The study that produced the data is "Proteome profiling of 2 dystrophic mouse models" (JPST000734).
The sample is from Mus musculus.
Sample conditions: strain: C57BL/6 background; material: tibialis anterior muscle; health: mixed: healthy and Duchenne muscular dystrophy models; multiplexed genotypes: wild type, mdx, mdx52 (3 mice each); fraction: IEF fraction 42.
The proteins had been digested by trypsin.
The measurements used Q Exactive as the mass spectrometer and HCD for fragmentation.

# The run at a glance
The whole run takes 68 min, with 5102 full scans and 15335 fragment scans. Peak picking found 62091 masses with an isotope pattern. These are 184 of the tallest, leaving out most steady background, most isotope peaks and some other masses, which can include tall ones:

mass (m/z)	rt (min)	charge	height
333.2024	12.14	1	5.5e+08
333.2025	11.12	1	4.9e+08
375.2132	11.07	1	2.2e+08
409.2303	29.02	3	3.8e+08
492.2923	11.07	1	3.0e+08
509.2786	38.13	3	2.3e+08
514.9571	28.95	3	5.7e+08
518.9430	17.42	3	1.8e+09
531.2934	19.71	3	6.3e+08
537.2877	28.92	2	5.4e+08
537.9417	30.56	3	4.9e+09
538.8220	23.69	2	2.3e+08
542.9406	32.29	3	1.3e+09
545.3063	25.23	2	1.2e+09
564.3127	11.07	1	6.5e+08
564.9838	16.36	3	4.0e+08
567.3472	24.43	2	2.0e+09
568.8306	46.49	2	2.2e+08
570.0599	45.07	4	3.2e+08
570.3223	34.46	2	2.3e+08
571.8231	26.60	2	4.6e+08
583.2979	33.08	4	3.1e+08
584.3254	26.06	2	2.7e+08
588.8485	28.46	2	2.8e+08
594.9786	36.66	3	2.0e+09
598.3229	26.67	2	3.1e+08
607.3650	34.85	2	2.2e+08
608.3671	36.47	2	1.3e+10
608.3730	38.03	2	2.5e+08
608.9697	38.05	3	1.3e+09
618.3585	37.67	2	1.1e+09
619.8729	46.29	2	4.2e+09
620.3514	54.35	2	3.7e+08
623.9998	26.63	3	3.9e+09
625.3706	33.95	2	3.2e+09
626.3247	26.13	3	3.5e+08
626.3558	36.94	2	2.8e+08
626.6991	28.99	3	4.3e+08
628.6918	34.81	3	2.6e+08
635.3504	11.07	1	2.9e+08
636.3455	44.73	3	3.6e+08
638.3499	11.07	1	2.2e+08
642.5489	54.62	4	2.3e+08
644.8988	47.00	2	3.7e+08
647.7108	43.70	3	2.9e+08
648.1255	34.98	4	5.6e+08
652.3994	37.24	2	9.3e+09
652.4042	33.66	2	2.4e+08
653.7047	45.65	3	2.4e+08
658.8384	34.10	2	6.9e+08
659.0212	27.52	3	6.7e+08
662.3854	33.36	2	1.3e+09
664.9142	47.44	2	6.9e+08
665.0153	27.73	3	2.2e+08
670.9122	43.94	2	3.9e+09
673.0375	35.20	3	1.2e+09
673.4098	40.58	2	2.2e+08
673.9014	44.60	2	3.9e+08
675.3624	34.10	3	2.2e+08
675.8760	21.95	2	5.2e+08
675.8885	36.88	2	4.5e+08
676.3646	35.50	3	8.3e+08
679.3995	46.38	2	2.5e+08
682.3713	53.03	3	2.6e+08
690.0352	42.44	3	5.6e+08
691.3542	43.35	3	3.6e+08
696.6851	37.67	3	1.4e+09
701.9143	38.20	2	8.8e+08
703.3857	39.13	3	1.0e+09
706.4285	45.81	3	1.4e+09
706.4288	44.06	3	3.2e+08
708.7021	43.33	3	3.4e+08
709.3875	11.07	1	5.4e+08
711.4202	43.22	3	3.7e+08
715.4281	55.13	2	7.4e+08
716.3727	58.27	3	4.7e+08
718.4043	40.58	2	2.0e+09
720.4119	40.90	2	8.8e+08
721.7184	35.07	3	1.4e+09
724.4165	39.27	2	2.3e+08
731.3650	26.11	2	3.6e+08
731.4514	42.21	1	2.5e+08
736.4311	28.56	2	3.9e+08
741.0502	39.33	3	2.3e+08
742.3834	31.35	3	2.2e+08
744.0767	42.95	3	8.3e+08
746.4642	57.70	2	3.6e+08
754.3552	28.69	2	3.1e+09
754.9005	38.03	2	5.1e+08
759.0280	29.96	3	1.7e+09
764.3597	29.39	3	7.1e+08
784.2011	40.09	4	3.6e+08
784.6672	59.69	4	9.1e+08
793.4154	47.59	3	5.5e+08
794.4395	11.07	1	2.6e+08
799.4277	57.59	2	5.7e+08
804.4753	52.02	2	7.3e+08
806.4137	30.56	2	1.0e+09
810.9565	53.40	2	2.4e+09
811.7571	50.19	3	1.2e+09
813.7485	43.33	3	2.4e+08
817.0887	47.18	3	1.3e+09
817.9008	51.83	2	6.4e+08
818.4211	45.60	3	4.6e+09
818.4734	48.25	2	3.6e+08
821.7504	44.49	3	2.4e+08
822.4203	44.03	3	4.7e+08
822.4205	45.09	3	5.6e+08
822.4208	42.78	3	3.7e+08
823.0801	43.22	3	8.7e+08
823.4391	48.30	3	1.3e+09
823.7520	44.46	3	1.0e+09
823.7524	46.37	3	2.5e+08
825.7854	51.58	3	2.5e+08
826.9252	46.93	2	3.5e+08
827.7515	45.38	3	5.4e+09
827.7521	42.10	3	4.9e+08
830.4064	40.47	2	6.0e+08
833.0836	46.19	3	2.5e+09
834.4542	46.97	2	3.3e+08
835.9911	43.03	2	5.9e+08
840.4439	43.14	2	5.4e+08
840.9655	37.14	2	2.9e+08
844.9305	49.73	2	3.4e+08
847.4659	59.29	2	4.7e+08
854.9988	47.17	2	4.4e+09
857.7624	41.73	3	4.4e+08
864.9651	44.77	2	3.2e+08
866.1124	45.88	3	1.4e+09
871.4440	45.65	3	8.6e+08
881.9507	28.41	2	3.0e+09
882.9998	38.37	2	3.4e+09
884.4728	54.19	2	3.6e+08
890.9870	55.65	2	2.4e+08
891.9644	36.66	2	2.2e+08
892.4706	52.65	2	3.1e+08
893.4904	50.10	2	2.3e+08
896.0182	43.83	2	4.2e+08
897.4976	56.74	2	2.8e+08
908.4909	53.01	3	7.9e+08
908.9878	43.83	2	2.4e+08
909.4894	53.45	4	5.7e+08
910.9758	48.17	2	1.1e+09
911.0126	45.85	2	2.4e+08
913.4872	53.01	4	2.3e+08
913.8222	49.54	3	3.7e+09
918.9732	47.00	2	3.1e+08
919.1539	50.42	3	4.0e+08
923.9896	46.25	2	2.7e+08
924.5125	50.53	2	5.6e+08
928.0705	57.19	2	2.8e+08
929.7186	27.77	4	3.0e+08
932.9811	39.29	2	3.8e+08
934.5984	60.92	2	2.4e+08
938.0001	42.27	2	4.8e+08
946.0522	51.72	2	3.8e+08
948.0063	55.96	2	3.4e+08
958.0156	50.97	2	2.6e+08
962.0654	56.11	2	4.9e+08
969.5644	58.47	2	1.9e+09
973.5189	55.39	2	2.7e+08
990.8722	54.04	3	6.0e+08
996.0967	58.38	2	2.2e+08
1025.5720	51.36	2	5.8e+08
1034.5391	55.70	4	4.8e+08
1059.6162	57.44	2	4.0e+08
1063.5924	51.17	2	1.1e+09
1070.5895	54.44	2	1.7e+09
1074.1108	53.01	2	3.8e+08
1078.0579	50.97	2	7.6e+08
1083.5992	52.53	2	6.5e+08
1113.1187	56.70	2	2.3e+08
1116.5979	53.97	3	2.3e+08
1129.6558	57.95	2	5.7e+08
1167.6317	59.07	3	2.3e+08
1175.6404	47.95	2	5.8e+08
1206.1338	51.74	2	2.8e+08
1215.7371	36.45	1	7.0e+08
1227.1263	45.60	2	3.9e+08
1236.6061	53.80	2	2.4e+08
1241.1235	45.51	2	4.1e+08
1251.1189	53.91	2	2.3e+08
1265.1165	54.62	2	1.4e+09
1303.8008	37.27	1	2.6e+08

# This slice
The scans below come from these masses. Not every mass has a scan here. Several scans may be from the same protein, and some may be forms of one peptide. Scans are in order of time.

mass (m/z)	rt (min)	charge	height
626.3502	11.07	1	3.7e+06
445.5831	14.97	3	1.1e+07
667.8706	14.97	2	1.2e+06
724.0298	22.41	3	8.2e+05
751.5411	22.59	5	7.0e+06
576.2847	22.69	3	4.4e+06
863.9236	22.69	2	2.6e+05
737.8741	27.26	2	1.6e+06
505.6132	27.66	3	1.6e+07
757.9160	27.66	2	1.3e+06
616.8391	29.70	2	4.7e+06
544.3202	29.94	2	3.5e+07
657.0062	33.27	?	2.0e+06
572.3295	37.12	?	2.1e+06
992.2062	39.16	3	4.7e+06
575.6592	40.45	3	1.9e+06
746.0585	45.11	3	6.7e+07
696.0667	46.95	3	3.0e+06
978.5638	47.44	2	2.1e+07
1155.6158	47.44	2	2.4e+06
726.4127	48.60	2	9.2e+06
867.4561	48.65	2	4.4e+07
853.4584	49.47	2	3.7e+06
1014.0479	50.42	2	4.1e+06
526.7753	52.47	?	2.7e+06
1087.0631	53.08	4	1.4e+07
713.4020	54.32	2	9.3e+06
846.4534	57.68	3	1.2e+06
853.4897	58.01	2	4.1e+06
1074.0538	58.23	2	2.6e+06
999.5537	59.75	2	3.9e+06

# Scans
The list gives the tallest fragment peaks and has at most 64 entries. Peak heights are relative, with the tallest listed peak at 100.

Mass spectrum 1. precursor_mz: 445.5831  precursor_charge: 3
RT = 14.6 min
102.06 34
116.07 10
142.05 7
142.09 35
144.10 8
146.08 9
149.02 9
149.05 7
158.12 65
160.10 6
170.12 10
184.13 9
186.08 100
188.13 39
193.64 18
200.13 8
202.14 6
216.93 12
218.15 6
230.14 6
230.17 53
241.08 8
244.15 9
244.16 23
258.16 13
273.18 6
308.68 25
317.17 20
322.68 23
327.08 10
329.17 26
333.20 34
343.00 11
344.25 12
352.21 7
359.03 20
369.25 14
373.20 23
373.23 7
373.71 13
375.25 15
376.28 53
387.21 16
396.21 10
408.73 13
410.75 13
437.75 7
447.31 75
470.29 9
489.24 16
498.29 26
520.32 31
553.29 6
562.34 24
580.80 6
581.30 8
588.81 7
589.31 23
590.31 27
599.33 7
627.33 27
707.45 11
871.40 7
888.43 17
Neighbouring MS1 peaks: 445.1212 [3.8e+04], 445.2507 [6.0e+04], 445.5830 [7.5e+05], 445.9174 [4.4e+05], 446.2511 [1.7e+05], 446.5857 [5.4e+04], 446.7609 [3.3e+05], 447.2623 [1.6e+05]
Assigned peaks:
immonium E 102.06
b1²⁺ 193.64
intact tag 230.17
b2²⁺ 258.16
b3²⁺ 322.68
y1 376.28
b4²⁺ 387.21
y2 447.31
b2-NH3 498.29
y3 562.34
b3-NH3 627.33
b5-NH3 871.40
b5 888.43
Sequence: (+229.16)-REEEDAK(+229.16) (firm)
From: Troponin T, fast skeletal muscle (Tnnt3, Q9QZ47)

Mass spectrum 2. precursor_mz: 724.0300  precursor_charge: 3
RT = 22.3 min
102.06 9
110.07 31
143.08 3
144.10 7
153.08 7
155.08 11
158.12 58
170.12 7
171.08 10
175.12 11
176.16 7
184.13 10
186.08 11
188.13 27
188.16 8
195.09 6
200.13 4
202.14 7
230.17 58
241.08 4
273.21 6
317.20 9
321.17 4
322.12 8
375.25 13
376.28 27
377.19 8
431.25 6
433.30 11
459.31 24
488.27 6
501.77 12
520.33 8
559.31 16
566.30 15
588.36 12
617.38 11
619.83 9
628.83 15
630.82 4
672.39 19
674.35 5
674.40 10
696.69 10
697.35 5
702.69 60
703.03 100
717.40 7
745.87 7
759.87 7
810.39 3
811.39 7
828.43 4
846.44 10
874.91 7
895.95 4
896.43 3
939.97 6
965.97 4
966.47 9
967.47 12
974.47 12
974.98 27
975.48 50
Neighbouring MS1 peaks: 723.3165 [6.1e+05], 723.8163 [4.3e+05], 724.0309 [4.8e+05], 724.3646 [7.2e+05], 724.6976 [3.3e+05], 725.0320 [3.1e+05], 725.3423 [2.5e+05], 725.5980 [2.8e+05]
Assigned peaks:
immonium E 102.06
intact tag 230.17
b1 317.20
y1 376.28
b2 431.25
y2-CH4SO 459.31
b3 488.27
b4 559.31
y3-CH4SO 588.36
b10²⁺ 630.82
b5 672.39
parent-CH4SO³⁺ 702.69
parent-CH4SO³⁺ M+1 703.03
y4-CH4SO 717.40
b12²⁺ 759.87
b7-H2O 828.43
b7 846.44
b8 975.48
Sequence: (+229.16)-SNGALSSEEREEEM(+15.99)K(+229.16) (firm)
From: ELKS/Rab6-interacting/CAST family member 1 (Erc1, Q99MI1)

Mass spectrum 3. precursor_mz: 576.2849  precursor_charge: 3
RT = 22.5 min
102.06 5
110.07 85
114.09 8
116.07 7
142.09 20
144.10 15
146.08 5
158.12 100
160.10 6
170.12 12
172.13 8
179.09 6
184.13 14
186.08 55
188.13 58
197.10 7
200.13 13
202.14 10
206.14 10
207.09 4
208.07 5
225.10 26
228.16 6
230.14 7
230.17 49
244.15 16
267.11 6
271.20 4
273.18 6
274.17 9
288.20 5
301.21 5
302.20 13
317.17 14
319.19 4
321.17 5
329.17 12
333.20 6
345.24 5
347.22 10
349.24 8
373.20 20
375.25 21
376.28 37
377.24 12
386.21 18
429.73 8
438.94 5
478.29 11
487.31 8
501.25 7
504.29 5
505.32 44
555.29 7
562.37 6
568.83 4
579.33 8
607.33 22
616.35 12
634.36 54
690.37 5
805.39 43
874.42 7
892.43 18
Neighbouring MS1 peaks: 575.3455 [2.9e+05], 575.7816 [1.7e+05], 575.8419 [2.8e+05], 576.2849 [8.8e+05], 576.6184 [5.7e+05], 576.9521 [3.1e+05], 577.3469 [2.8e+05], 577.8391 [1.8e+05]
Assigned peaks:
immonium E 102.06
immonium H 110.07
intact tag 230.17
y2-H2O²⁺ 244.15
a1 349.24
y1 376.28
b1 377.24
y4²⁺ 386.21
y5²⁺ 429.73
b2 478.29
y2-H2O 487.31
y2 505.32
a3 579.33
b3 607.33
y3-H2O 616.35
y3 634.36
b4-CH4SO 690.37
b5-CH4SO 805.39
b6-CH4SO 892.43
Sequence: (+229.16)-FTEM(+15.99)DSHEEK(+229.16) (firm)
From: Coatomer subunit delta (Arcn1, Q5XJY5)

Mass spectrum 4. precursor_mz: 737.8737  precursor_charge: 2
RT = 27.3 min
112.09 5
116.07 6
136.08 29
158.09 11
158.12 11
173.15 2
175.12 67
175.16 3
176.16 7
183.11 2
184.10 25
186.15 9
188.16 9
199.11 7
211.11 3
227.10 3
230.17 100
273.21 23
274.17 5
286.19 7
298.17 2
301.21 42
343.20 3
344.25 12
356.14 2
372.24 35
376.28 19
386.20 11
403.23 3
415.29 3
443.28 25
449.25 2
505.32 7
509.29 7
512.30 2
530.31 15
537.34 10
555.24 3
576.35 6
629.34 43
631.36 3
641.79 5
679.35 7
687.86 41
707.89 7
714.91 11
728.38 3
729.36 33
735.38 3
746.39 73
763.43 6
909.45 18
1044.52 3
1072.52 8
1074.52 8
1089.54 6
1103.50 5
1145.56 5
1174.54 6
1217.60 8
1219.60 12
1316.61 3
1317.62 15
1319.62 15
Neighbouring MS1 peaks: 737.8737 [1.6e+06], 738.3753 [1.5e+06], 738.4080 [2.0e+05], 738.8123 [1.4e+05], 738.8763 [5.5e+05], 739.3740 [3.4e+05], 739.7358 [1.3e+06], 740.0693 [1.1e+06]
Assigned peaks:
immonium R-NH3 112.09
immonium Y 136.08
y1-NH3 158.09
y1 175.12
intact tag 230.17
a1 273.21
b1 301.21
a2 344.25
b2 372.24
y2-NH3 386.20
y2 403.23
a3 415.29
b3 443.28
b4-H2O 512.30
b4 530.31
int(YYK(+100.02)) 555.24
b5 631.36
b6-H2O 728.38
y4 729.36
b6 746.39
b7 909.45
a8 1044.52
b8 1072.52
y8 1103.50
y9 1174.54
Sequence: (+229.16)-AAASTDYYK(+100.02)R (good)
From: Pyruvate dehydrogenase E1 component subunit alpha, somatic form, mitochondrial (Pdha1, P35486)

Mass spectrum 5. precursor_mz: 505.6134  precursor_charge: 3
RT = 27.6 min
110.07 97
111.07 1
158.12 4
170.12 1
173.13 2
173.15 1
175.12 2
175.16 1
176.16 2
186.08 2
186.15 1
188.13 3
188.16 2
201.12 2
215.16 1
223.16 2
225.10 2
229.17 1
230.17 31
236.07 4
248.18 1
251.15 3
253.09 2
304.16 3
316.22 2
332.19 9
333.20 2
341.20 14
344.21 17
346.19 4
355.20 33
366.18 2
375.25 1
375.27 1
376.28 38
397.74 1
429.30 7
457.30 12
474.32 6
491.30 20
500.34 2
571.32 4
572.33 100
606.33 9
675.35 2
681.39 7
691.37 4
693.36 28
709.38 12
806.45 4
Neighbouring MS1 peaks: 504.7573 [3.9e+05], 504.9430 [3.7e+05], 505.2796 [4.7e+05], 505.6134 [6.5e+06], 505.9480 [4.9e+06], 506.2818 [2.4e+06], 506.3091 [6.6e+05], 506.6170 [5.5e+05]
Assigned peaks:
immonium H 110.07
int(LS-CO) 173.13
int(LS) 201.12
int(HL-CO) 223.16
int(DH-CO) 225.10
intact tag 230.17
int(HL) 251.15
int(DH) 253.09
a1 316.22
b1 344.21
b4-H2O²⁺ 346.19
b4²⁺ 355.20
int(IDH) 366.18
y1 376.28
a2 429.30
b2 457.30
y2 491.30
b3 572.33
y3 606.33
y4-H2O 675.35
a4 681.39
b4-H2O 691.37
y4 693.36
b4 709.38
y5 806.45
Sequence: (+229.16)-NIDHLSDDK(+229.16) (firm)
From: Troponin T, fast skeletal muscle (Tnnt3, Q9QZ47)

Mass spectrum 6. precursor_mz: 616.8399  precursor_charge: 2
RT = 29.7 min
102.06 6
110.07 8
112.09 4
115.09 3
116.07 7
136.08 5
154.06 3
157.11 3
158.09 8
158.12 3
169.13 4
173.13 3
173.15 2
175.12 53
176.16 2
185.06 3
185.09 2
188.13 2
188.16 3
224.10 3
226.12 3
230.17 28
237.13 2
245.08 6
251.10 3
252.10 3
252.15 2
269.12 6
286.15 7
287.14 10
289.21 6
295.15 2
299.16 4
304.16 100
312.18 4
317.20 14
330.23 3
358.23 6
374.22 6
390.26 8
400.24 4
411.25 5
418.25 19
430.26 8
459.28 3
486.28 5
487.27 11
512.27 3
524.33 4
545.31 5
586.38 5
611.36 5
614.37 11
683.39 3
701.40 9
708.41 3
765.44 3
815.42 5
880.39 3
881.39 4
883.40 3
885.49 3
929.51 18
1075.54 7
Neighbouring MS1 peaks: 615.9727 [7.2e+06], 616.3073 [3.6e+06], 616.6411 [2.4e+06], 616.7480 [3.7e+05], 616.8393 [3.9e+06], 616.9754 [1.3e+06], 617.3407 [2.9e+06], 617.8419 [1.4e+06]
Assigned peaks:
immonium E 102.06
immonium R-NH3 112.09
y1-H2O 157.11
y1-NH3 158.09
y1 175.12
intact tag 230.17
int(DE) 245.08
y2-H2O 286.15
y2-NH3 287.14
a1 289.21
y2 304.16
b1 317.20
a2 390.26
b2-H2O 400.24
b2 418.25
int(PVSLD) 512.27
a4 586.38
b4 614.37
b5-H2O 683.39
b5 701.40
y7 815.42
b7 929.51
Sequence: (+229.16)-STPVSLDER (firm)
From: DmX-like protein 1 (Dmxl1, Q6PNC0)

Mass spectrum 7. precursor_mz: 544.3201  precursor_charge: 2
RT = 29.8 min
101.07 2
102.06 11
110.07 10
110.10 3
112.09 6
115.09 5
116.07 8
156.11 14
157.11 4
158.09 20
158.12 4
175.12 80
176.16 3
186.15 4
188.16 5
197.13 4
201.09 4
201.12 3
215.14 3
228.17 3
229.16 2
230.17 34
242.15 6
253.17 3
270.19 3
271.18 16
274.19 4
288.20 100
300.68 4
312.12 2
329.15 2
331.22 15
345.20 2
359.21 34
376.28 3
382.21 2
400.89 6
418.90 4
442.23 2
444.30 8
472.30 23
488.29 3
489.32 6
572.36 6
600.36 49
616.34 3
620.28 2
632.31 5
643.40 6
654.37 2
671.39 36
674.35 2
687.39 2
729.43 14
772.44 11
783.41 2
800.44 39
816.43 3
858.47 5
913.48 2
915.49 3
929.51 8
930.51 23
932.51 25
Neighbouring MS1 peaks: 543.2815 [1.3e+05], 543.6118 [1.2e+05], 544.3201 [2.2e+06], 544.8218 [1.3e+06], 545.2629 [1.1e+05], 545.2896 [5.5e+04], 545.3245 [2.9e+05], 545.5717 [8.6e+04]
Assigned peaks:
immonium Q 101.07
immonium E 102.06
immonium R-NH3 112.09
y1-H2O 157.11
y1-NH3 158.09
y1 175.12
int(AE) 201.09
intact tag 230.17
int(LQ) 242.15
y2-H2O 270.19
y2-NH3 271.18
y2 288.20
int(QAE) 329.15
a1 331.22
b1 359.21
int(LQAE) 442.23
a2 444.30
b2 472.30
y4 488.29
a3 572.36
b3 600.36
y5 616.34
a4 643.40
b4-NH3 654.37
b4 671.39
y6 729.43
a5 772.44
b5-NH3 783.41
b5 800.44
Sequence: (+229.16)-ELQAEIR (tentative); else (+229.16)-ELQAELR (tentative)
Mass alone cannot separate the I and L versions.
From: Protein C19orf12 homolog (Q8WUR0) (or a close relative)

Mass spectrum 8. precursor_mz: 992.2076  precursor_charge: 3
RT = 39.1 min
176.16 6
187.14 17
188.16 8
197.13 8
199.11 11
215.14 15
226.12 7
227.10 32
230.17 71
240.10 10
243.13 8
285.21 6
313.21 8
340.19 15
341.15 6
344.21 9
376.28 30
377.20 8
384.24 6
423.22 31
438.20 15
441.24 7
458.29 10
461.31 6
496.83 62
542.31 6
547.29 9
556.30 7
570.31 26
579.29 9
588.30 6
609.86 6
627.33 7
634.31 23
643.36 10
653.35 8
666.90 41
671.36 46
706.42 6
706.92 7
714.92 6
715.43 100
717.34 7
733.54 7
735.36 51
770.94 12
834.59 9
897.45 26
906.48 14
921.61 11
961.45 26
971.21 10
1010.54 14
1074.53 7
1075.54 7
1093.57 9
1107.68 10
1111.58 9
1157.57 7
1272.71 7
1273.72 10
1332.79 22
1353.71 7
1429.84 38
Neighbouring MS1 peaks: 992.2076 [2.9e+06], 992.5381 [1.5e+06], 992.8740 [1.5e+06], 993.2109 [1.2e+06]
Assigned peaks:
int(LT-CO) 187.14
int(LT-H2O) 197.13
int(TP) 199.11
int(LT) 215.14
int(QP) 226.12
int(PE) 227.10
intact tag 230.17
int(EL) 243.13
int(PEL) 340.19
int(PQD) 341.15
y1 376.28
b1 377.20
b2-CH4SO 384.24
int(PPQD) 438.20
int(TPEL) 441.24
y4²⁺ 461.31
y5²⁺ 496.83
b4-CH4SO 570.31
y7-NH3²⁺ 609.86
b4 634.31
y8²⁺ 666.90
b5-CH4SO 671.36
y9-H2O²⁺ 706.42
y9-NH3²⁺ 706.92
y9²⁺ 715.43
b5-H2O 717.34
y2 733.54
b5 735.36
y10-NH3²⁺ 770.94
y3 834.59
b7-CH4SO 897.45
y4 921.61
b7 961.45
b8-CH4SO 1010.54
b8 1074.53
b8 M+1 1075.54
y6 1107.68
b9-CH4SO 1111.58
b9-H2O 1157.57
y8 1332.79
b11-CH4SO 1353.71
y9 1429.84
Sequence: (+229.16)-M(+15.99)AGETPELTLEQPPQDASTK(+229.16)K(+229.16) (firm)
From: Apoptosis regulator BAX (Bax, Q07813)

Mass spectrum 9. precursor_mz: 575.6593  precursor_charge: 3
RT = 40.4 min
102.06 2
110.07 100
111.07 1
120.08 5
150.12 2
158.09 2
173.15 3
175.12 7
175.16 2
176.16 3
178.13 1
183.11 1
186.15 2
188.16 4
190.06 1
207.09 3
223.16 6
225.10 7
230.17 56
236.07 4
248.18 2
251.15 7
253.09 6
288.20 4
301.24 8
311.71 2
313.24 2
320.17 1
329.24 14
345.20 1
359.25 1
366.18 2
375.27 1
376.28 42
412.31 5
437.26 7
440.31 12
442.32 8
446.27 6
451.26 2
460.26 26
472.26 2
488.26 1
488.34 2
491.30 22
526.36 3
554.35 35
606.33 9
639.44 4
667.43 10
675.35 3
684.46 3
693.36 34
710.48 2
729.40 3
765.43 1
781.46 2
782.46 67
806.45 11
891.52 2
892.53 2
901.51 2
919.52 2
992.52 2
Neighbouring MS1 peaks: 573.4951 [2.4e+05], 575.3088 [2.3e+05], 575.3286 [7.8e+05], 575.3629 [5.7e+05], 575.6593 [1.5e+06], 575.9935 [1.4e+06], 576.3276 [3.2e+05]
Compared with scan 5, this peptide measures about 210.14 Da heavier. Recurring here: scan 5's y1, y2, y3, y4 and y5. Moved by the same mass, divided by the ion's charge: scan 5's b1 to 554.35 (b3 here), b2 to 667.43 (b4 here), b3 to 782.46 (b5 here), b4 to 919.52 (b6 here), b4²⁺ to 460.26 (b6²⁺ here).
Assigned peaks:
immonium H 110.07
int(HL-CO) 223.16
int(DH-CO) 225.10
intact tag 230.17
int(HL) 251.15
int(DH) 253.09
y1-NH3 359.25
int(IDH) 366.18
y1 376.28
a2 412.31
b2 440.31
b6-H2O²⁺ 451.26
b6²⁺ 460.26
y6²⁺ 472.26
y2 491.30
a3 526.36
b3 554.35
y3 606.33
a4 639.44
b4 667.43
b10²⁺ 675.35
y4 693.36
b5-NH3 765.43
b5 782.46
y5 806.45
a6 891.52
a6 M+1 892.53
b6-H2O 901.51
b6 919.52
Sequence: (+229.16)-PLNIDHLSDDK(+229.16) (firm)
From: Troponin T, fast skeletal muscle (Tnnt3, Q9QZ47)

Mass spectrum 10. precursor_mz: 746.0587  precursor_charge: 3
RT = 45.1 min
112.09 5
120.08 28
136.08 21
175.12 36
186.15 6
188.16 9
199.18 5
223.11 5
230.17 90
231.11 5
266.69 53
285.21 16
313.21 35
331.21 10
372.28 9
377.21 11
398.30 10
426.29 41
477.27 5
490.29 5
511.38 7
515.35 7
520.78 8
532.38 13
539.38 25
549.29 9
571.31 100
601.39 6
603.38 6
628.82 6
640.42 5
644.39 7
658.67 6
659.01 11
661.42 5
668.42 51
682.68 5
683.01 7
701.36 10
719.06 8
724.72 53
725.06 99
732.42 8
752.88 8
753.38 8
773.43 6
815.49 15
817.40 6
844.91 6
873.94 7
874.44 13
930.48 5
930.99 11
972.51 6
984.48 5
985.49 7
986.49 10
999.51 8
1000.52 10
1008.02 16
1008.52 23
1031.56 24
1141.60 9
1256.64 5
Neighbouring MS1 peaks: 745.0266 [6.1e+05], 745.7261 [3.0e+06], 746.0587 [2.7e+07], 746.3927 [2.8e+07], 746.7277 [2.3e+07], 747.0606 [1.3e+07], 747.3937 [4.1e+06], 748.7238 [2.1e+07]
Assigned peaks:
immonium R-NH3 112.09
immonium F 120.08
immonium Y 136.08
y1 175.12
intact tag 230.17
y2²⁺ 266.69
y3²⁺ 331.21
b1 377.21
b2-CH4SO 426.29
y5²⁺ 477.27
b2 490.29
y2-NH3 515.35
y6²⁺ 520.78
y2 532.38
b3-CH4SO 539.38
y7²⁺ 571.31
b3 603.38
y8²⁺ 628.82
y3-NH3 644.39
y3 661.42
b4-CH4SO 668.42
parent-CH4SO³⁺ 724.72
parent-CH4SO³⁺ M+1 725.06
b4 732.42
y10²⁺ 752.88
y10²⁺ M+1 753.38
y4-NH3 773.43
b5-CH4SO 815.49
y11²⁺ 817.40
y12²⁺ 873.94
y12²⁺ M+1 874.44
y13²⁺ 930.48
y13²⁺ M+1 930.99
b7-CH4SO 1031.56
y7 1141.60
y8 1256.64
Sequence: (+229.16)-M(+15.99)LLEFTDTSYEEK(+229.16)R (firm)
From: Glutathione S-transferase Mu 5 (Gstm5, P48774)

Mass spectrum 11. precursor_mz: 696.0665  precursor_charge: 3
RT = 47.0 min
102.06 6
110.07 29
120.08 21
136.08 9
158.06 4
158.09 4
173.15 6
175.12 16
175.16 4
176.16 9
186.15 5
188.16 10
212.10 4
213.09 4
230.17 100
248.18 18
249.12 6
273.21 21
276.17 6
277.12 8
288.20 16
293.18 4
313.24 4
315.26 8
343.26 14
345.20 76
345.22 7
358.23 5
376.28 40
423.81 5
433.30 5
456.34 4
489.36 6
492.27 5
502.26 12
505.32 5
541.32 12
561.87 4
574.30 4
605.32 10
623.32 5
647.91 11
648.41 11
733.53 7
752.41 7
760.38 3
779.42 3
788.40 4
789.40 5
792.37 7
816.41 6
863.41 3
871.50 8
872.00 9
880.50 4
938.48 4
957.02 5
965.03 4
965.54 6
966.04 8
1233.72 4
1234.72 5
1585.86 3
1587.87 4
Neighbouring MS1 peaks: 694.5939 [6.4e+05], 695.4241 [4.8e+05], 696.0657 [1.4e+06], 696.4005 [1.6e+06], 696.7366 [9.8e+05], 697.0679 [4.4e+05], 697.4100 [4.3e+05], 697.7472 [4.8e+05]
Assigned peaks:
immonium E 102.06
immonium F 120.08
intact tag 230.17
b1 345.20
y1 376.28
y3²⁺ 423.81
b2 492.27
y5²⁺ 561.87
y7²⁺ 647.91
y7²⁺ M+1 648.41
y2 733.53
b5 792.37
b6 863.41
y11²⁺ 871.50
y11²⁺ M+1 872.00
Sequence: (+229.16)-N(+0.98)FANDATFEIK(+229.16)K(+229.16) (firm)
From: Pyruvate dehydrogenase E1 component subunit alpha, somatic form, mitochondrial (Pdha1, P35486)

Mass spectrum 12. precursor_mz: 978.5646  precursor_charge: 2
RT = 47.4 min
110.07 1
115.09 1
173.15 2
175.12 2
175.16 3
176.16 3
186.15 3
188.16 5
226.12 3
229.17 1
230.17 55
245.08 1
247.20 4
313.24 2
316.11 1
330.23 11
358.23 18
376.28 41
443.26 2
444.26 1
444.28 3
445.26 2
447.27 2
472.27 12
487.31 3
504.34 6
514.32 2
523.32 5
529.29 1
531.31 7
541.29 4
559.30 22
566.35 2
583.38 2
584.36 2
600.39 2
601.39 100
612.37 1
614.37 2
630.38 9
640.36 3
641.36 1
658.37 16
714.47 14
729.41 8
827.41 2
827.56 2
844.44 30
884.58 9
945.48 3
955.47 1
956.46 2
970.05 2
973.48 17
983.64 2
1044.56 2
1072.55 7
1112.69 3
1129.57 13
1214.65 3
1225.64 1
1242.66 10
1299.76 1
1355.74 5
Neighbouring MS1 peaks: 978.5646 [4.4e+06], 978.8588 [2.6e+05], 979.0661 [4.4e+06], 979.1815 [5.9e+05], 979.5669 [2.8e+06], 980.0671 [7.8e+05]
Assigned peaks:
int(PQ) 226.12
intact tag 230.17
int(DE) 245.08
int(ADE) 316.11
a1 330.23
b1 358.23
y1 376.28
a2 444.28
b2 472.27
y2-NH3 487.31
y2 504.34
a3 531.31
b3-H2O 541.29
b3 559.30
y3-H2O 583.38
y3-NH3 584.36
y3 601.39
a4 630.38
b4-H2O 640.36
b4 658.37
y4 714.47
b5 729.41
b6-NH3 827.41
y5 827.56
b6 844.44
y6 884.58
a7 945.48
b7-H2O 955.47
b7-NH3 956.46
parent-NH3²⁺ 970.05
b7 973.48
y7 983.64
a8 1044.56
b8 1072.55
y8 1112.69
b9 1129.57
a10 1214.65
b10-NH3 1225.64
b10 1242.66
b11 1355.74
Sequence: (+229.16)-QNSVADEVGLLPQK(+229.16) (firm)
From: SUN domain-containing protein 2 (Sun2, Q8BJS4)

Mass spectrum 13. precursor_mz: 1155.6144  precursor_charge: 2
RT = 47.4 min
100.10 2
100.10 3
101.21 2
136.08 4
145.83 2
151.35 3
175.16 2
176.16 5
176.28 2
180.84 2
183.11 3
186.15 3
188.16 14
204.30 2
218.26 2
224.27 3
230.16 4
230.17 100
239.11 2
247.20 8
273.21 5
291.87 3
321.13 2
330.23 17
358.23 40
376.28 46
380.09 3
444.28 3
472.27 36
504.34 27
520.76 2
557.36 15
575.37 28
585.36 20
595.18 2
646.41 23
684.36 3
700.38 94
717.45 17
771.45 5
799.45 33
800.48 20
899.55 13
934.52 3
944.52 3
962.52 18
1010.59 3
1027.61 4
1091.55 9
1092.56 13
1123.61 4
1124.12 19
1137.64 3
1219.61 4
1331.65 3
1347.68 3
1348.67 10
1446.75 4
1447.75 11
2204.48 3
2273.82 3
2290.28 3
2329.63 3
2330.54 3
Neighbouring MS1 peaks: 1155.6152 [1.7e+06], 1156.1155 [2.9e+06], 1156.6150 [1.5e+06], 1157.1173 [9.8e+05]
Assigned peaks:
immonium Y 136.08
intact tag 230.17
a1 330.23
b1 358.23
y1 376.28
a2 444.28
b2 472.27
y2 504.34
a3 557.36
y3 575.37
b3 585.36
y4 646.41
b4 700.38
y5 717.45
a5 771.45
b5 799.45
y7-CH4SO 899.55
a6 934.52
b6 962.52
y8-CH4SO 1027.61
b7 1091.55
b7 M+1 1092.56
parent-CH4SO²⁺ 1123.61
b8 1219.61
b9 1347.68
b10 1446.75
Sequence: (+229.16)-QNLDVYEQQVM(+15.99)AAAQK(+229.16) (firm)
From: Biotinidase (Btd, Q8CIF4)

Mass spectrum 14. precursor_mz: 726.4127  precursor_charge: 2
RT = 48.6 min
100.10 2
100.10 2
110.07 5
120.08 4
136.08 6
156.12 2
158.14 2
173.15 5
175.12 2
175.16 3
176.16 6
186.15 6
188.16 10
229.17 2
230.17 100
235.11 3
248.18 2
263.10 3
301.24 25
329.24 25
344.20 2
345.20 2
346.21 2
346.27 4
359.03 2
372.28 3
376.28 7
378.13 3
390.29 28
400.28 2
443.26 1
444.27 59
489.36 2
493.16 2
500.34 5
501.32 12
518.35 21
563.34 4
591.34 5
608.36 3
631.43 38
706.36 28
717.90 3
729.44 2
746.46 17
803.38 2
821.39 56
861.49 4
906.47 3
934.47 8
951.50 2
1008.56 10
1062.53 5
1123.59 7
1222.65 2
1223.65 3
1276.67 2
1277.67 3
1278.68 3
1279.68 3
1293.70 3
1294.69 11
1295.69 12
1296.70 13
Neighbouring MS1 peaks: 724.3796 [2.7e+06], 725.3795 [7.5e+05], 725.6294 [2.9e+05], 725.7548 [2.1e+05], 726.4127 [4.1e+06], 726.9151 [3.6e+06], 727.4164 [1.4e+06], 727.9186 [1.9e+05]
Assigned peaks: no assignments
Sequence: unidentified

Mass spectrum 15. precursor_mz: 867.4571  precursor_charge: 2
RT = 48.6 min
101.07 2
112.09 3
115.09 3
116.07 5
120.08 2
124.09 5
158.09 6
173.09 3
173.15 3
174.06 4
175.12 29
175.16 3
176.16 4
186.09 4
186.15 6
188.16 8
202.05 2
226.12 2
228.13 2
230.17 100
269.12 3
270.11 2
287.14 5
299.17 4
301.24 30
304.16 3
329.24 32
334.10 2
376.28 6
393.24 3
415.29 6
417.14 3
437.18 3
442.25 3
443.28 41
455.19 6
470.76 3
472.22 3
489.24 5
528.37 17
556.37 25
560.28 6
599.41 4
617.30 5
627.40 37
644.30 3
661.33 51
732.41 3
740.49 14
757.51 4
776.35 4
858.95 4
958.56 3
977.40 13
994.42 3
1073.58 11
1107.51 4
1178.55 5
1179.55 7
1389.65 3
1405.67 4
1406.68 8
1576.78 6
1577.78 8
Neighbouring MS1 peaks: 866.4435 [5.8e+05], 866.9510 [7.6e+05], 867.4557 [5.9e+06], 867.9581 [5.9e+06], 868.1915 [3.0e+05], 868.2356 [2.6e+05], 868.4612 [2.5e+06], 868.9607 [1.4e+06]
Assigned peaks:
immonium Q 101.07
immonium R-NH3 112.09
y1-NH3 158.09
int(TA) 173.09
y1 175.12
int(GQ) 186.09
int(NL) 228.13
intact tag 230.17
y2-NH3 287.14
int(NLA) 299.17
a1 301.24
y2 304.16
b1 329.24
int(W(+31.99)D) 334.10
a2 415.29
b2 443.28
y4-NH3 472.22
y4 489.24
a3 528.37
b3 556.37
y5 560.28
a4 599.41
b4 627.40
y6-NH3 644.30
y6 661.33
b5 740.49
y7 776.35
parent-NH3²⁺ 858.95
b6 958.56
y8-NH3 977.40
y8 994.42
b7 1073.58
y9 1107.51
y10 1178.55
y10 M+1 1179.55
y12 1405.67
Sequence: (+229.16)-VNLAIW(+31.99)DTAGQER (good)
From: Ras-related protein Rab-21 (Rab21, P35282)

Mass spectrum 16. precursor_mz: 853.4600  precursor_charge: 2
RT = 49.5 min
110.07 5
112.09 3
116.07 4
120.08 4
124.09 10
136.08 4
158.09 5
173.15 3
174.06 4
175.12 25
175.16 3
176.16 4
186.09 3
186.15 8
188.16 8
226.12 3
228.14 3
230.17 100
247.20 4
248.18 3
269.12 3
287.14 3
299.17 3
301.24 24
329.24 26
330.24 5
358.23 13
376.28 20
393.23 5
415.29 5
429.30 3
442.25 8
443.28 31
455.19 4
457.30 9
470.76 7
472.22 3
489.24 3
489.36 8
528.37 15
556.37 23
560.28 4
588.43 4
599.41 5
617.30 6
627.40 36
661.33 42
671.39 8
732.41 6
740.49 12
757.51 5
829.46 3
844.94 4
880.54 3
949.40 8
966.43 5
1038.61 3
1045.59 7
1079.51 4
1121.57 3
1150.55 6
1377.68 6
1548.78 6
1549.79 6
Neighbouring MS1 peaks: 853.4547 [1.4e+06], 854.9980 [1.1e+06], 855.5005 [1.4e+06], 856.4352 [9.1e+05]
Relative to scan 15, this peptide measures about 27.99 Da lighter. Shared peaks include that scan's b2, b3, b4, b5, y1, y4, y5 and y6. Moved by the same mass: scan 15's b7 to 1045.59, y8 to 966.43, y9 to 1079.51, y10 to 1150.55, y12 to 1377.68.
Assigned peaks:
immonium R-NH3 112.09
y1-NH3 158.09
y1 175.12
int(GQ) 186.09
int(NL) 228.14
intact tag 230.17
y2-NH3 287.14
int(NLA) 299.17
a1 301.24
b1 329.24
a2 415.29
b2 443.28
y4-NH3 472.22
y4 489.24
a3 528.37
b3 556.37
y5 560.28
a4 599.41
b4 627.40
y6 661.33
b5 740.49
parent-NH3²⁺ 844.94
y8-NH3 949.40
y8 966.43
b7 1045.59
y9 1079.51
y10 1150.55
y12 1377.68
Sequence: (+229.16)-VNLAIW(+3.99)DTAGQER (good)
From: Ras-related protein Rab-21 (Rab21, P35282)

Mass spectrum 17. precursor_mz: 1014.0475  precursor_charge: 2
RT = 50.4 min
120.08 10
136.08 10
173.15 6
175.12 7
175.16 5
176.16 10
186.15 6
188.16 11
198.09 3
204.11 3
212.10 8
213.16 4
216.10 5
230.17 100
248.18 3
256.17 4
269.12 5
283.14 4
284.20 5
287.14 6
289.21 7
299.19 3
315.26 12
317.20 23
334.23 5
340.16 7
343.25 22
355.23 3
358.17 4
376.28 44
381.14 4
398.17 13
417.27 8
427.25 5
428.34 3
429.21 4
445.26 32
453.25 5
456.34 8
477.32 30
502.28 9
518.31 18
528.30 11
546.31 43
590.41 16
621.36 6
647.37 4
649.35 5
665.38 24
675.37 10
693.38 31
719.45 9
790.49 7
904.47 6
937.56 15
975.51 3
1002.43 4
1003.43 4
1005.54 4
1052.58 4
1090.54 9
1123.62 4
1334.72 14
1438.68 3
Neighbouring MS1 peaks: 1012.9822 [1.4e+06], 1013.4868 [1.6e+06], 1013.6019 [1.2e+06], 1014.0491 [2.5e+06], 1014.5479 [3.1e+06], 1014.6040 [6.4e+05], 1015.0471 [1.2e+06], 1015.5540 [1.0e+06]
Assigned peaks:
immonium F 120.08
int(PN) 212.10
intact tag 230.17
int(PNA) 283.14
a1 289.21
b1 317.20
y1 376.28
int(PNAD) 398.17
a2 417.27
b2-H2O 427.25
b2 445.26
y2 477.32
a3 518.31
b3-H2O 528.30
b3 546.31
y3 590.41
a4 665.38
b4-H2O 675.37
b4 693.38
y4 719.45
y5 790.49
b6 904.47
y6 937.56
b7 975.51
parent-NH3²⁺ 1005.54
y7 1052.58
b8 1090.54
y8 1123.62
y10 1334.72
Sequence: (+229.16)-SQTFPNADFAEITK(+229.16) (firm)
From: Albumin (Alb, P07724)

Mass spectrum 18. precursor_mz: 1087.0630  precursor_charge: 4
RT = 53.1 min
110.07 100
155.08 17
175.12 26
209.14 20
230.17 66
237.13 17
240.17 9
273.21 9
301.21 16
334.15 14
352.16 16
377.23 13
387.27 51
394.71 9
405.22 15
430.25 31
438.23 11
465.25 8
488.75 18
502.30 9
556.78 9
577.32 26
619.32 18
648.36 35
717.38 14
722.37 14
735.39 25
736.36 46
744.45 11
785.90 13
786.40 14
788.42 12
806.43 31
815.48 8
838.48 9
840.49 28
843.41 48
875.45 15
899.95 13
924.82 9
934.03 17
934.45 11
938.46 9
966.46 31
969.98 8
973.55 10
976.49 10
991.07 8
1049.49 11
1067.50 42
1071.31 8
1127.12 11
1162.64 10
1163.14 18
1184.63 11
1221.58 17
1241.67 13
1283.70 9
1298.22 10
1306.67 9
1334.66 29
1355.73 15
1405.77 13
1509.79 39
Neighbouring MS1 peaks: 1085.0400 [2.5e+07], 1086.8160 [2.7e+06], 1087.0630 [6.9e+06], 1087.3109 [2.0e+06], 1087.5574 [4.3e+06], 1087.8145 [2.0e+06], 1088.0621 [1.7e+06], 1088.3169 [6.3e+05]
Assigned peaks:
immonium H 110.07
int(PG) 155.08
y1 175.12
int(HV-CO) 209.14
intact tag 230.17
int(HV) 237.13
a1 273.21
b1 301.21
int(HVD) 352.16
y3 387.27
int(PGLH) 405.22
b2 430.25
int(LHVD) 465.25
y4 502.30
b3 577.32
int(PGLHVD) 619.32
b4 648.36
b5-H2O 717.38
b5 735.39
b12²⁺ 736.36
b13²⁺ 785.90
b13²⁺ M+1 786.40
b6-H2O 788.42
b6 806.43
y8 840.49
b14²⁺ 843.41
b15²⁺ 899.95
a7 938.46
b7 966.46
b17-H2O²⁺ 969.98
b8-H2O 1049.49
b8 1067.50
y12-CH4SO 1184.63
b10 1221.58
y13-CH4SO 1283.70
a11 1306.67
b11 1334.66
y15-CH4SO 1509.79
Sequence: (+229.16)-AEFASAC(+57.02)TPGLHVDLSAAGSEIK(+229.16)PEVSSSM(+15.99)PAAVDVLR picked at isotope +1 (fair); else (+229.16)-AEFASAC(+57.02)TPGLHVDLSAAGSEIK(+229.16)P(+15.99)EVSSSMPAAVDVLR picked at isotope +1 (speculative)
Localization is not certain.
From: PGC-1 and ERR-induced regulator in muscle protein 1 (Perm1, Q149B8)

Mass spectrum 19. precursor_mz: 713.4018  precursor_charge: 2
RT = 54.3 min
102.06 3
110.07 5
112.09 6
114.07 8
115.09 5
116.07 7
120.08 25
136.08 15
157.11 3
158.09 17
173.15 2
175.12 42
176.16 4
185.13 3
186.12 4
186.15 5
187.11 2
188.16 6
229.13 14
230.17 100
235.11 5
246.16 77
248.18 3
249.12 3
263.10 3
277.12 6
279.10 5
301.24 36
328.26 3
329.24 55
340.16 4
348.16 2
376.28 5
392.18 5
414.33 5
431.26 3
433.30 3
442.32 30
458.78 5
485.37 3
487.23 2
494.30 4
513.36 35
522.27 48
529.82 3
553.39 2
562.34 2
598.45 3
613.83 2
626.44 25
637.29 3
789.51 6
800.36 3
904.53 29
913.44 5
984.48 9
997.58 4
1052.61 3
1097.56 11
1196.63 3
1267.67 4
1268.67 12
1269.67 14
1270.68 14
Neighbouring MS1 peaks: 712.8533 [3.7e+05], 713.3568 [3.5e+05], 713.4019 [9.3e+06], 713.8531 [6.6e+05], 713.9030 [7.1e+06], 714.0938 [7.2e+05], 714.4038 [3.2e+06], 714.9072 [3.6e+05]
Assigned peaks:
immonium E 102.06
immonium R-NH3 112.09
immonium F 120.08
immonium Y 136.08
y1-H2O 157.11
y1-NH3 158.09
y1 175.12
int(IA) 185.13
y2-NH3 229.13
intact tag 230.17
int(DF-CO) 235.11
y2 246.16
int(FE-CO) 249.12
int(DF) 263.10
int(FE) 277.12
int(YD) 279.10
a1 301.24
b1 329.24
int(FEA) 348.16
int(LYD) 392.18
a2 414.33
b2 442.32
a3 485.37
b3 513.36
y4 522.27
a4 598.45
b4 626.44
y5 637.29
b5 789.51
y6 800.36
b6 904.53
y7 913.44
y8 984.48
y9 1097.56
Sequence: (+229.16)-VIALYDFEAR (firm)
From: Spectrin alpha chain, erythrocytic 1 (Spta1, P08032)

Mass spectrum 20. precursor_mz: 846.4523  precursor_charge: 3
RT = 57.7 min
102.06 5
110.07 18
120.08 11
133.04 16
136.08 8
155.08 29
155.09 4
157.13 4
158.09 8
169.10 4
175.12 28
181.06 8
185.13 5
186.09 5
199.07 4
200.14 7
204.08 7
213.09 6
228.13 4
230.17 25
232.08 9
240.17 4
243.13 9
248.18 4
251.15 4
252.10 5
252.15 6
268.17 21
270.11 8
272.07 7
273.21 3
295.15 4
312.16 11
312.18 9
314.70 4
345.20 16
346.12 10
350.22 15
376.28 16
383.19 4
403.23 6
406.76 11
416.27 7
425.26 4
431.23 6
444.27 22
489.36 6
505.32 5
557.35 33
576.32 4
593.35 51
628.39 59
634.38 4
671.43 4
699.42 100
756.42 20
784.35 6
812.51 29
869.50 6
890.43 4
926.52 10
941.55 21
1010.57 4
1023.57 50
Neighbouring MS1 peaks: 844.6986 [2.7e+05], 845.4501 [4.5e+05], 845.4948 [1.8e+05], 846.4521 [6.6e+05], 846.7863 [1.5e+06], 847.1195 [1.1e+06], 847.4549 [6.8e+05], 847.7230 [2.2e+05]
Assigned peaks:
immonium E 102.06
immonium H 110.07
immonium C(cam) 133.04
immonium Y 136.08
int(PG) 155.08
int(LA-CO) 157.13
y1-NH3 158.09
int(PA) 169.10
y1 175.12
int(LA) 185.13
int(AN) 186.09
int(NI-CO) 200.14
int(C(+57.02)A-CO) 204.08
int(DP) 213.09
int(NI) 228.13
intact tag 230.17
int(C(+57.02)A) 232.08
int(LE) 243.13
int(IH) 251.15
int(PGL) 268.17
int(DPG) 270.11
y2-NH3 295.15
y2 312.18
b1 345.20
int(C(+57.02)AN) 346.12
int(IDPG) 383.19
a2 416.27
y3 425.26
int(PGLY) 431.23
b2 444.27
b3 557.35
y5-NH3 576.32
y5 593.35
b4 628.39
a5 671.43
b5 699.42
y6 756.42
b6 812.51
y7 869.50
y8 926.52
b7 941.55
y9 1023.57
Sequence: (+229.16)-DVLAALEC(+57.02)ANIDPGLYPAIHR (firm)
From: Ankyrin repeat and LEM domain-containing protein 2 (Ankle2, Q6P1H6)

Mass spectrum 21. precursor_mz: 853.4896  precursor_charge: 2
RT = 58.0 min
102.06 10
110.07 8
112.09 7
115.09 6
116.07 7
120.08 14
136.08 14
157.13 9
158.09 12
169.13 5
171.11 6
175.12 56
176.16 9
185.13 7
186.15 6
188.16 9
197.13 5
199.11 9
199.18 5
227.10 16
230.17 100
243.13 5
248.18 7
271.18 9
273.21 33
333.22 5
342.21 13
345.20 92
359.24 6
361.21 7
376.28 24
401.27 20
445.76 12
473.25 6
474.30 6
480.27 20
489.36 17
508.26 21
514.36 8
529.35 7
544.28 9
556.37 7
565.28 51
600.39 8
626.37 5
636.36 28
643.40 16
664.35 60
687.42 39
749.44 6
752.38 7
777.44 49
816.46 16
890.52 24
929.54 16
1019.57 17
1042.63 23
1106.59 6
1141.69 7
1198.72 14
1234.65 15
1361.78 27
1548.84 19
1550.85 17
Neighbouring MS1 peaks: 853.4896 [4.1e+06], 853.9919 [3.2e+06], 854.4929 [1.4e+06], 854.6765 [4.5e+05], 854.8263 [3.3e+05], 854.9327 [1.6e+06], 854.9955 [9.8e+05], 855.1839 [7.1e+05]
Assigned peaks:
immonium E 102.06
immonium R-NH3 112.09
immonium Y 136.08
int(IA-CO) 157.13
y1-NH3 158.09
int(GI) 171.11
y1 175.12
int(IA) 185.13
intact tag 230.17
int(LE) 243.13
y2-NH3 271.18
y3-NH3 342.21
b1 345.20
y3 359.24
a2 480.27
b2 508.26
y5 529.35
b3 565.28
y6 600.39
a4 636.36
b4 664.35
y7 687.42
a5 749.44
b5 777.44
y8 816.46
b6 890.52
y9 929.54
b7 1019.57
y10 1042.63
b8 1106.59
y11 1141.69
y12 1198.72
b10 1234.65
y13 1361.78
Sequence: (+229.16)-DYGVLLESAGIALR (firm)
From: Thioredoxin-dependent peroxide reductase, mitochondrial (Prdx3, P20108)

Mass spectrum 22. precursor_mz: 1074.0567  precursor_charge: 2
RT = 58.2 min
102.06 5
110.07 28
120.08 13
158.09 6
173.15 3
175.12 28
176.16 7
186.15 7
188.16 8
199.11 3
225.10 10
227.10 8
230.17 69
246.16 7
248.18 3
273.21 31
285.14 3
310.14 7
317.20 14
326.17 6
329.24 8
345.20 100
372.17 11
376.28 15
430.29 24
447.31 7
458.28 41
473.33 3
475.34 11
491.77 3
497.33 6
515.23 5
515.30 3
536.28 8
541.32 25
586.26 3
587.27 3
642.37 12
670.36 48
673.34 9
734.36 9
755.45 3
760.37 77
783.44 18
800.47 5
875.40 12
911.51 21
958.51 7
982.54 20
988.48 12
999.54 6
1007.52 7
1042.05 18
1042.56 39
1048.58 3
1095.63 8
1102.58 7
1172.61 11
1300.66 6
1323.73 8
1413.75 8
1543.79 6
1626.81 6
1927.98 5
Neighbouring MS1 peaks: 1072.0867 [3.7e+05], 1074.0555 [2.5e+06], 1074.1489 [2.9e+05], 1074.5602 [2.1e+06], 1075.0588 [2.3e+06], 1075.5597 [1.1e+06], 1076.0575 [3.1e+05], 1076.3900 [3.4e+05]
Assigned peaks:
immonium E 102.06
immonium H 110.07
immonium F 120.08
y1-NH3 158.09
y1 175.12
int(SH) 225.10
intact tag 230.17
y2 246.16
int(HF) 285.14
a1 317.20
b1 345.20
int(SHF) 372.17
a2 430.29
b2 458.28
int(SHFE(+14.02)) 515.23
y4 536.28
b3-CH4SO 541.32
b4-CH4SO 670.36
y5 673.34
b4 734.36
y6 760.37
b5-CH4SO 783.44
y7 875.40
b6-CH4SO 911.51
b7-CH4SO 982.54
y8 988.48
parent-CH4SO²⁺ 1042.05
parent-CH4SO²⁺ M+1 1042.56
b8-CH4SO 1095.63
y10 1172.61
y11 1300.66
b10-CH4SO 1323.73
y12 1413.75
Sequence: (+229.16)-DLM(+15.99)ELQALIDSHFE(+14.02)AR (good)
From: Troponin T, fast skeletal muscle (Tnnt3, Q9QZ47)

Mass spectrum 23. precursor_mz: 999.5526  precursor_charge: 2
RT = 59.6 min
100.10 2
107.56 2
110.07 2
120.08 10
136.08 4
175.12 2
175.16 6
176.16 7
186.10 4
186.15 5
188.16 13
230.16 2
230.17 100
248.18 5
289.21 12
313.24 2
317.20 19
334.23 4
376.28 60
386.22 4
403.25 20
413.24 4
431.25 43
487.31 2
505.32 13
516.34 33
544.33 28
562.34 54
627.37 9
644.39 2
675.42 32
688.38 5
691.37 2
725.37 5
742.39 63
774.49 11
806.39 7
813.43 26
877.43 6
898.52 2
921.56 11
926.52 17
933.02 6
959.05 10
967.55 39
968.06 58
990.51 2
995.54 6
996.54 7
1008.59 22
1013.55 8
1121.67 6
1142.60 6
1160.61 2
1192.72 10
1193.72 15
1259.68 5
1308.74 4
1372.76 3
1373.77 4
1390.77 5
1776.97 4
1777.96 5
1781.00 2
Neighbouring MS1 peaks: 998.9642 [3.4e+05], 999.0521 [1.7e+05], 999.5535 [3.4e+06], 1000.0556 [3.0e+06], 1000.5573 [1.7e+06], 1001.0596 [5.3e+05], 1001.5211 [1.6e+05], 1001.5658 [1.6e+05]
Assigned peaks:
immonium F 120.08
intact tag 230.17
a1 289.21
b1 317.20
y1 376.28
a2 403.25
b2-H2O 413.24
b2 431.25
y2-H2O 487.31
y2 505.32
a3 516.34
b3 544.33
y3 562.34
b4-CH4SO 627.37
y4 675.42
b4 691.37
b5-CH4SO 742.39
y5 774.49
b5 806.39
b6-CH4SO 813.43
b6 877.43
y6 921.56
b7-CH4SO 926.52
parent-CH4SO²⁺ 967.55
parent-CH4SO²⁺ M+1 968.06
b7 990.51
y7 1008.59
b8-CH4SO 1013.55
y8 1121.67
b9-CH4SO 1160.61
y9 1192.72
y9 M+1 1193.72
b10-CH4SO 1259.68
y11-CH4SO 1390.77
Sequence: (+229.16)-SNLM(+15.99)DAISFVLGEK(+229.16) (firm)
From: Structural maintenance of chromosomes protein 1A (Smc1a, Q9CU62)

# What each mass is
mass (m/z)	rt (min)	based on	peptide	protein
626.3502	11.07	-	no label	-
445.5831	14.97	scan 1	(+229.16)-REEEDAK(+229.16)	Tnnt3
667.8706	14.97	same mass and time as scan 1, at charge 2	(+229.16)-REEEDAK(+229.16)	Tnnt3
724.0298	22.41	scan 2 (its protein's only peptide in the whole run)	(+229.16)-SNGALSSEEREEEM(+15.99)K(+229.16)	Erc1 (rests on one peptide)
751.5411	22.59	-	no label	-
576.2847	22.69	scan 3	(+229.16)-FTEM(+15.99)DSHEEK(+229.16)	Arcn1
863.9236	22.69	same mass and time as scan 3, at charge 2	(+229.16)-FTEM(+15.99)DSHEEK(+229.16)	Arcn1
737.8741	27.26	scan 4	(+229.16)-AAASTDYYK(+100.02)R	Pdha1
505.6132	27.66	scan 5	(+229.16)-NIDHLSDDK(+229.16)	Tnnt3
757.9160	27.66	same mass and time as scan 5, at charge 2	(+229.16)-NIDHLSDDK(+229.16)	Tnnt3
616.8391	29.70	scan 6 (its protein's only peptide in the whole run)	(+229.16)-STPVSLDER	Dmxl1 (rests on one peptide)
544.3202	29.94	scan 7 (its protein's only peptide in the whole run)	(+229.16)-ELQAEIR (I or L uncertain)	Protein C19orf12 homolog (Q8WUR0) (or a close relative) (rests on one peptide)
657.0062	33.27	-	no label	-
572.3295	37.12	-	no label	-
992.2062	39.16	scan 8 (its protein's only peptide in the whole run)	(+229.16)-M(+15.99)AGETPELTLEQPPQDASTK(+229.16)K(+229.16)	Bax (rests on one peptide)
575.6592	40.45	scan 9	(+229.16)-PLNIDHLSDDK(+229.16)	Tnnt3
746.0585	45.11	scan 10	(+229.16)-M(+15.99)LLEFTDTSYEEK(+229.16)R	Gstm5
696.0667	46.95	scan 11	(+229.16)-N(+0.98)FANDATFEIK(+229.16)K(+229.16)	Pdha1
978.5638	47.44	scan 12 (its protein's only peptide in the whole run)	(+229.16)-QNSVADEVGLLPQK(+229.16)	Sun2 (rests on one peptide)
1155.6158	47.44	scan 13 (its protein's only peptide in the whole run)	(+229.16)-QNLDVYEQQVM(+15.99)AAAQK(+229.16)	Btd (rests on one peptide)
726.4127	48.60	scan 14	no label	-
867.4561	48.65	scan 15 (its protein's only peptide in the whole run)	(+229.16)-VNLAIW(+31.99)DTAGQER	Rab21 (rests on one peptide)
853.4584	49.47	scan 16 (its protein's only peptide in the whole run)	(+229.16)-VNLAIW(+3.99)DTAGQER	Rab21 (rests on one peptide)
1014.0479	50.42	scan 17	(+229.16)-SQTFPNADFAEITK(+229.16)	Alb
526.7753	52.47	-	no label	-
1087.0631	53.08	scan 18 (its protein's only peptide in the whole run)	(+229.16)-AEFASAC(+57.02)TPGLHVDLSAAGSEIK(+229.16)PEVSSSM(+15.99)PAAVDVLR picked at isotope +1 (site uncertain)	Perm1 (rests on one peptide)
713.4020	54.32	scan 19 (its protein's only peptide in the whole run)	(+229.16)-VIALYDFEAR	Spta1 (rests on one peptide)
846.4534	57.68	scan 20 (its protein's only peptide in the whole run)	(+229.16)-DVLAALEC(+57.02)ANIDPGLYPAIHR	Ankle2 (rests on one peptide)
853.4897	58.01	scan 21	(+229.16)-DYGVLLESAGIALR	Prdx3
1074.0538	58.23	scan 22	(+229.16)-DLM(+15.99)ELQALIDSHFE(+14.02)AR	Tnnt3
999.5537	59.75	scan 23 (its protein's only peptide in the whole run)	(+229.16)-SNLM(+15.99)DAISFVLGEK(+229.16)	Smc1a (rests on one peptide)

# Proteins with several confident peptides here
- Scans 1, 5, 9 and 22: 4 peptides of Troponin T, fast skeletal muscle (Tnnt3, Q9QZ47). These scans cover residues 81-96, 142-148 and 199-209 of its 272 residues.
- Scans 4 and 11: 2 peptides of Pyruvate dehydrogenase E1 component subunit alpha, somatic form, mitochondrial (Pdha1, P35486). These scans cover residues 29-40 and 236-245 of its 390 residues.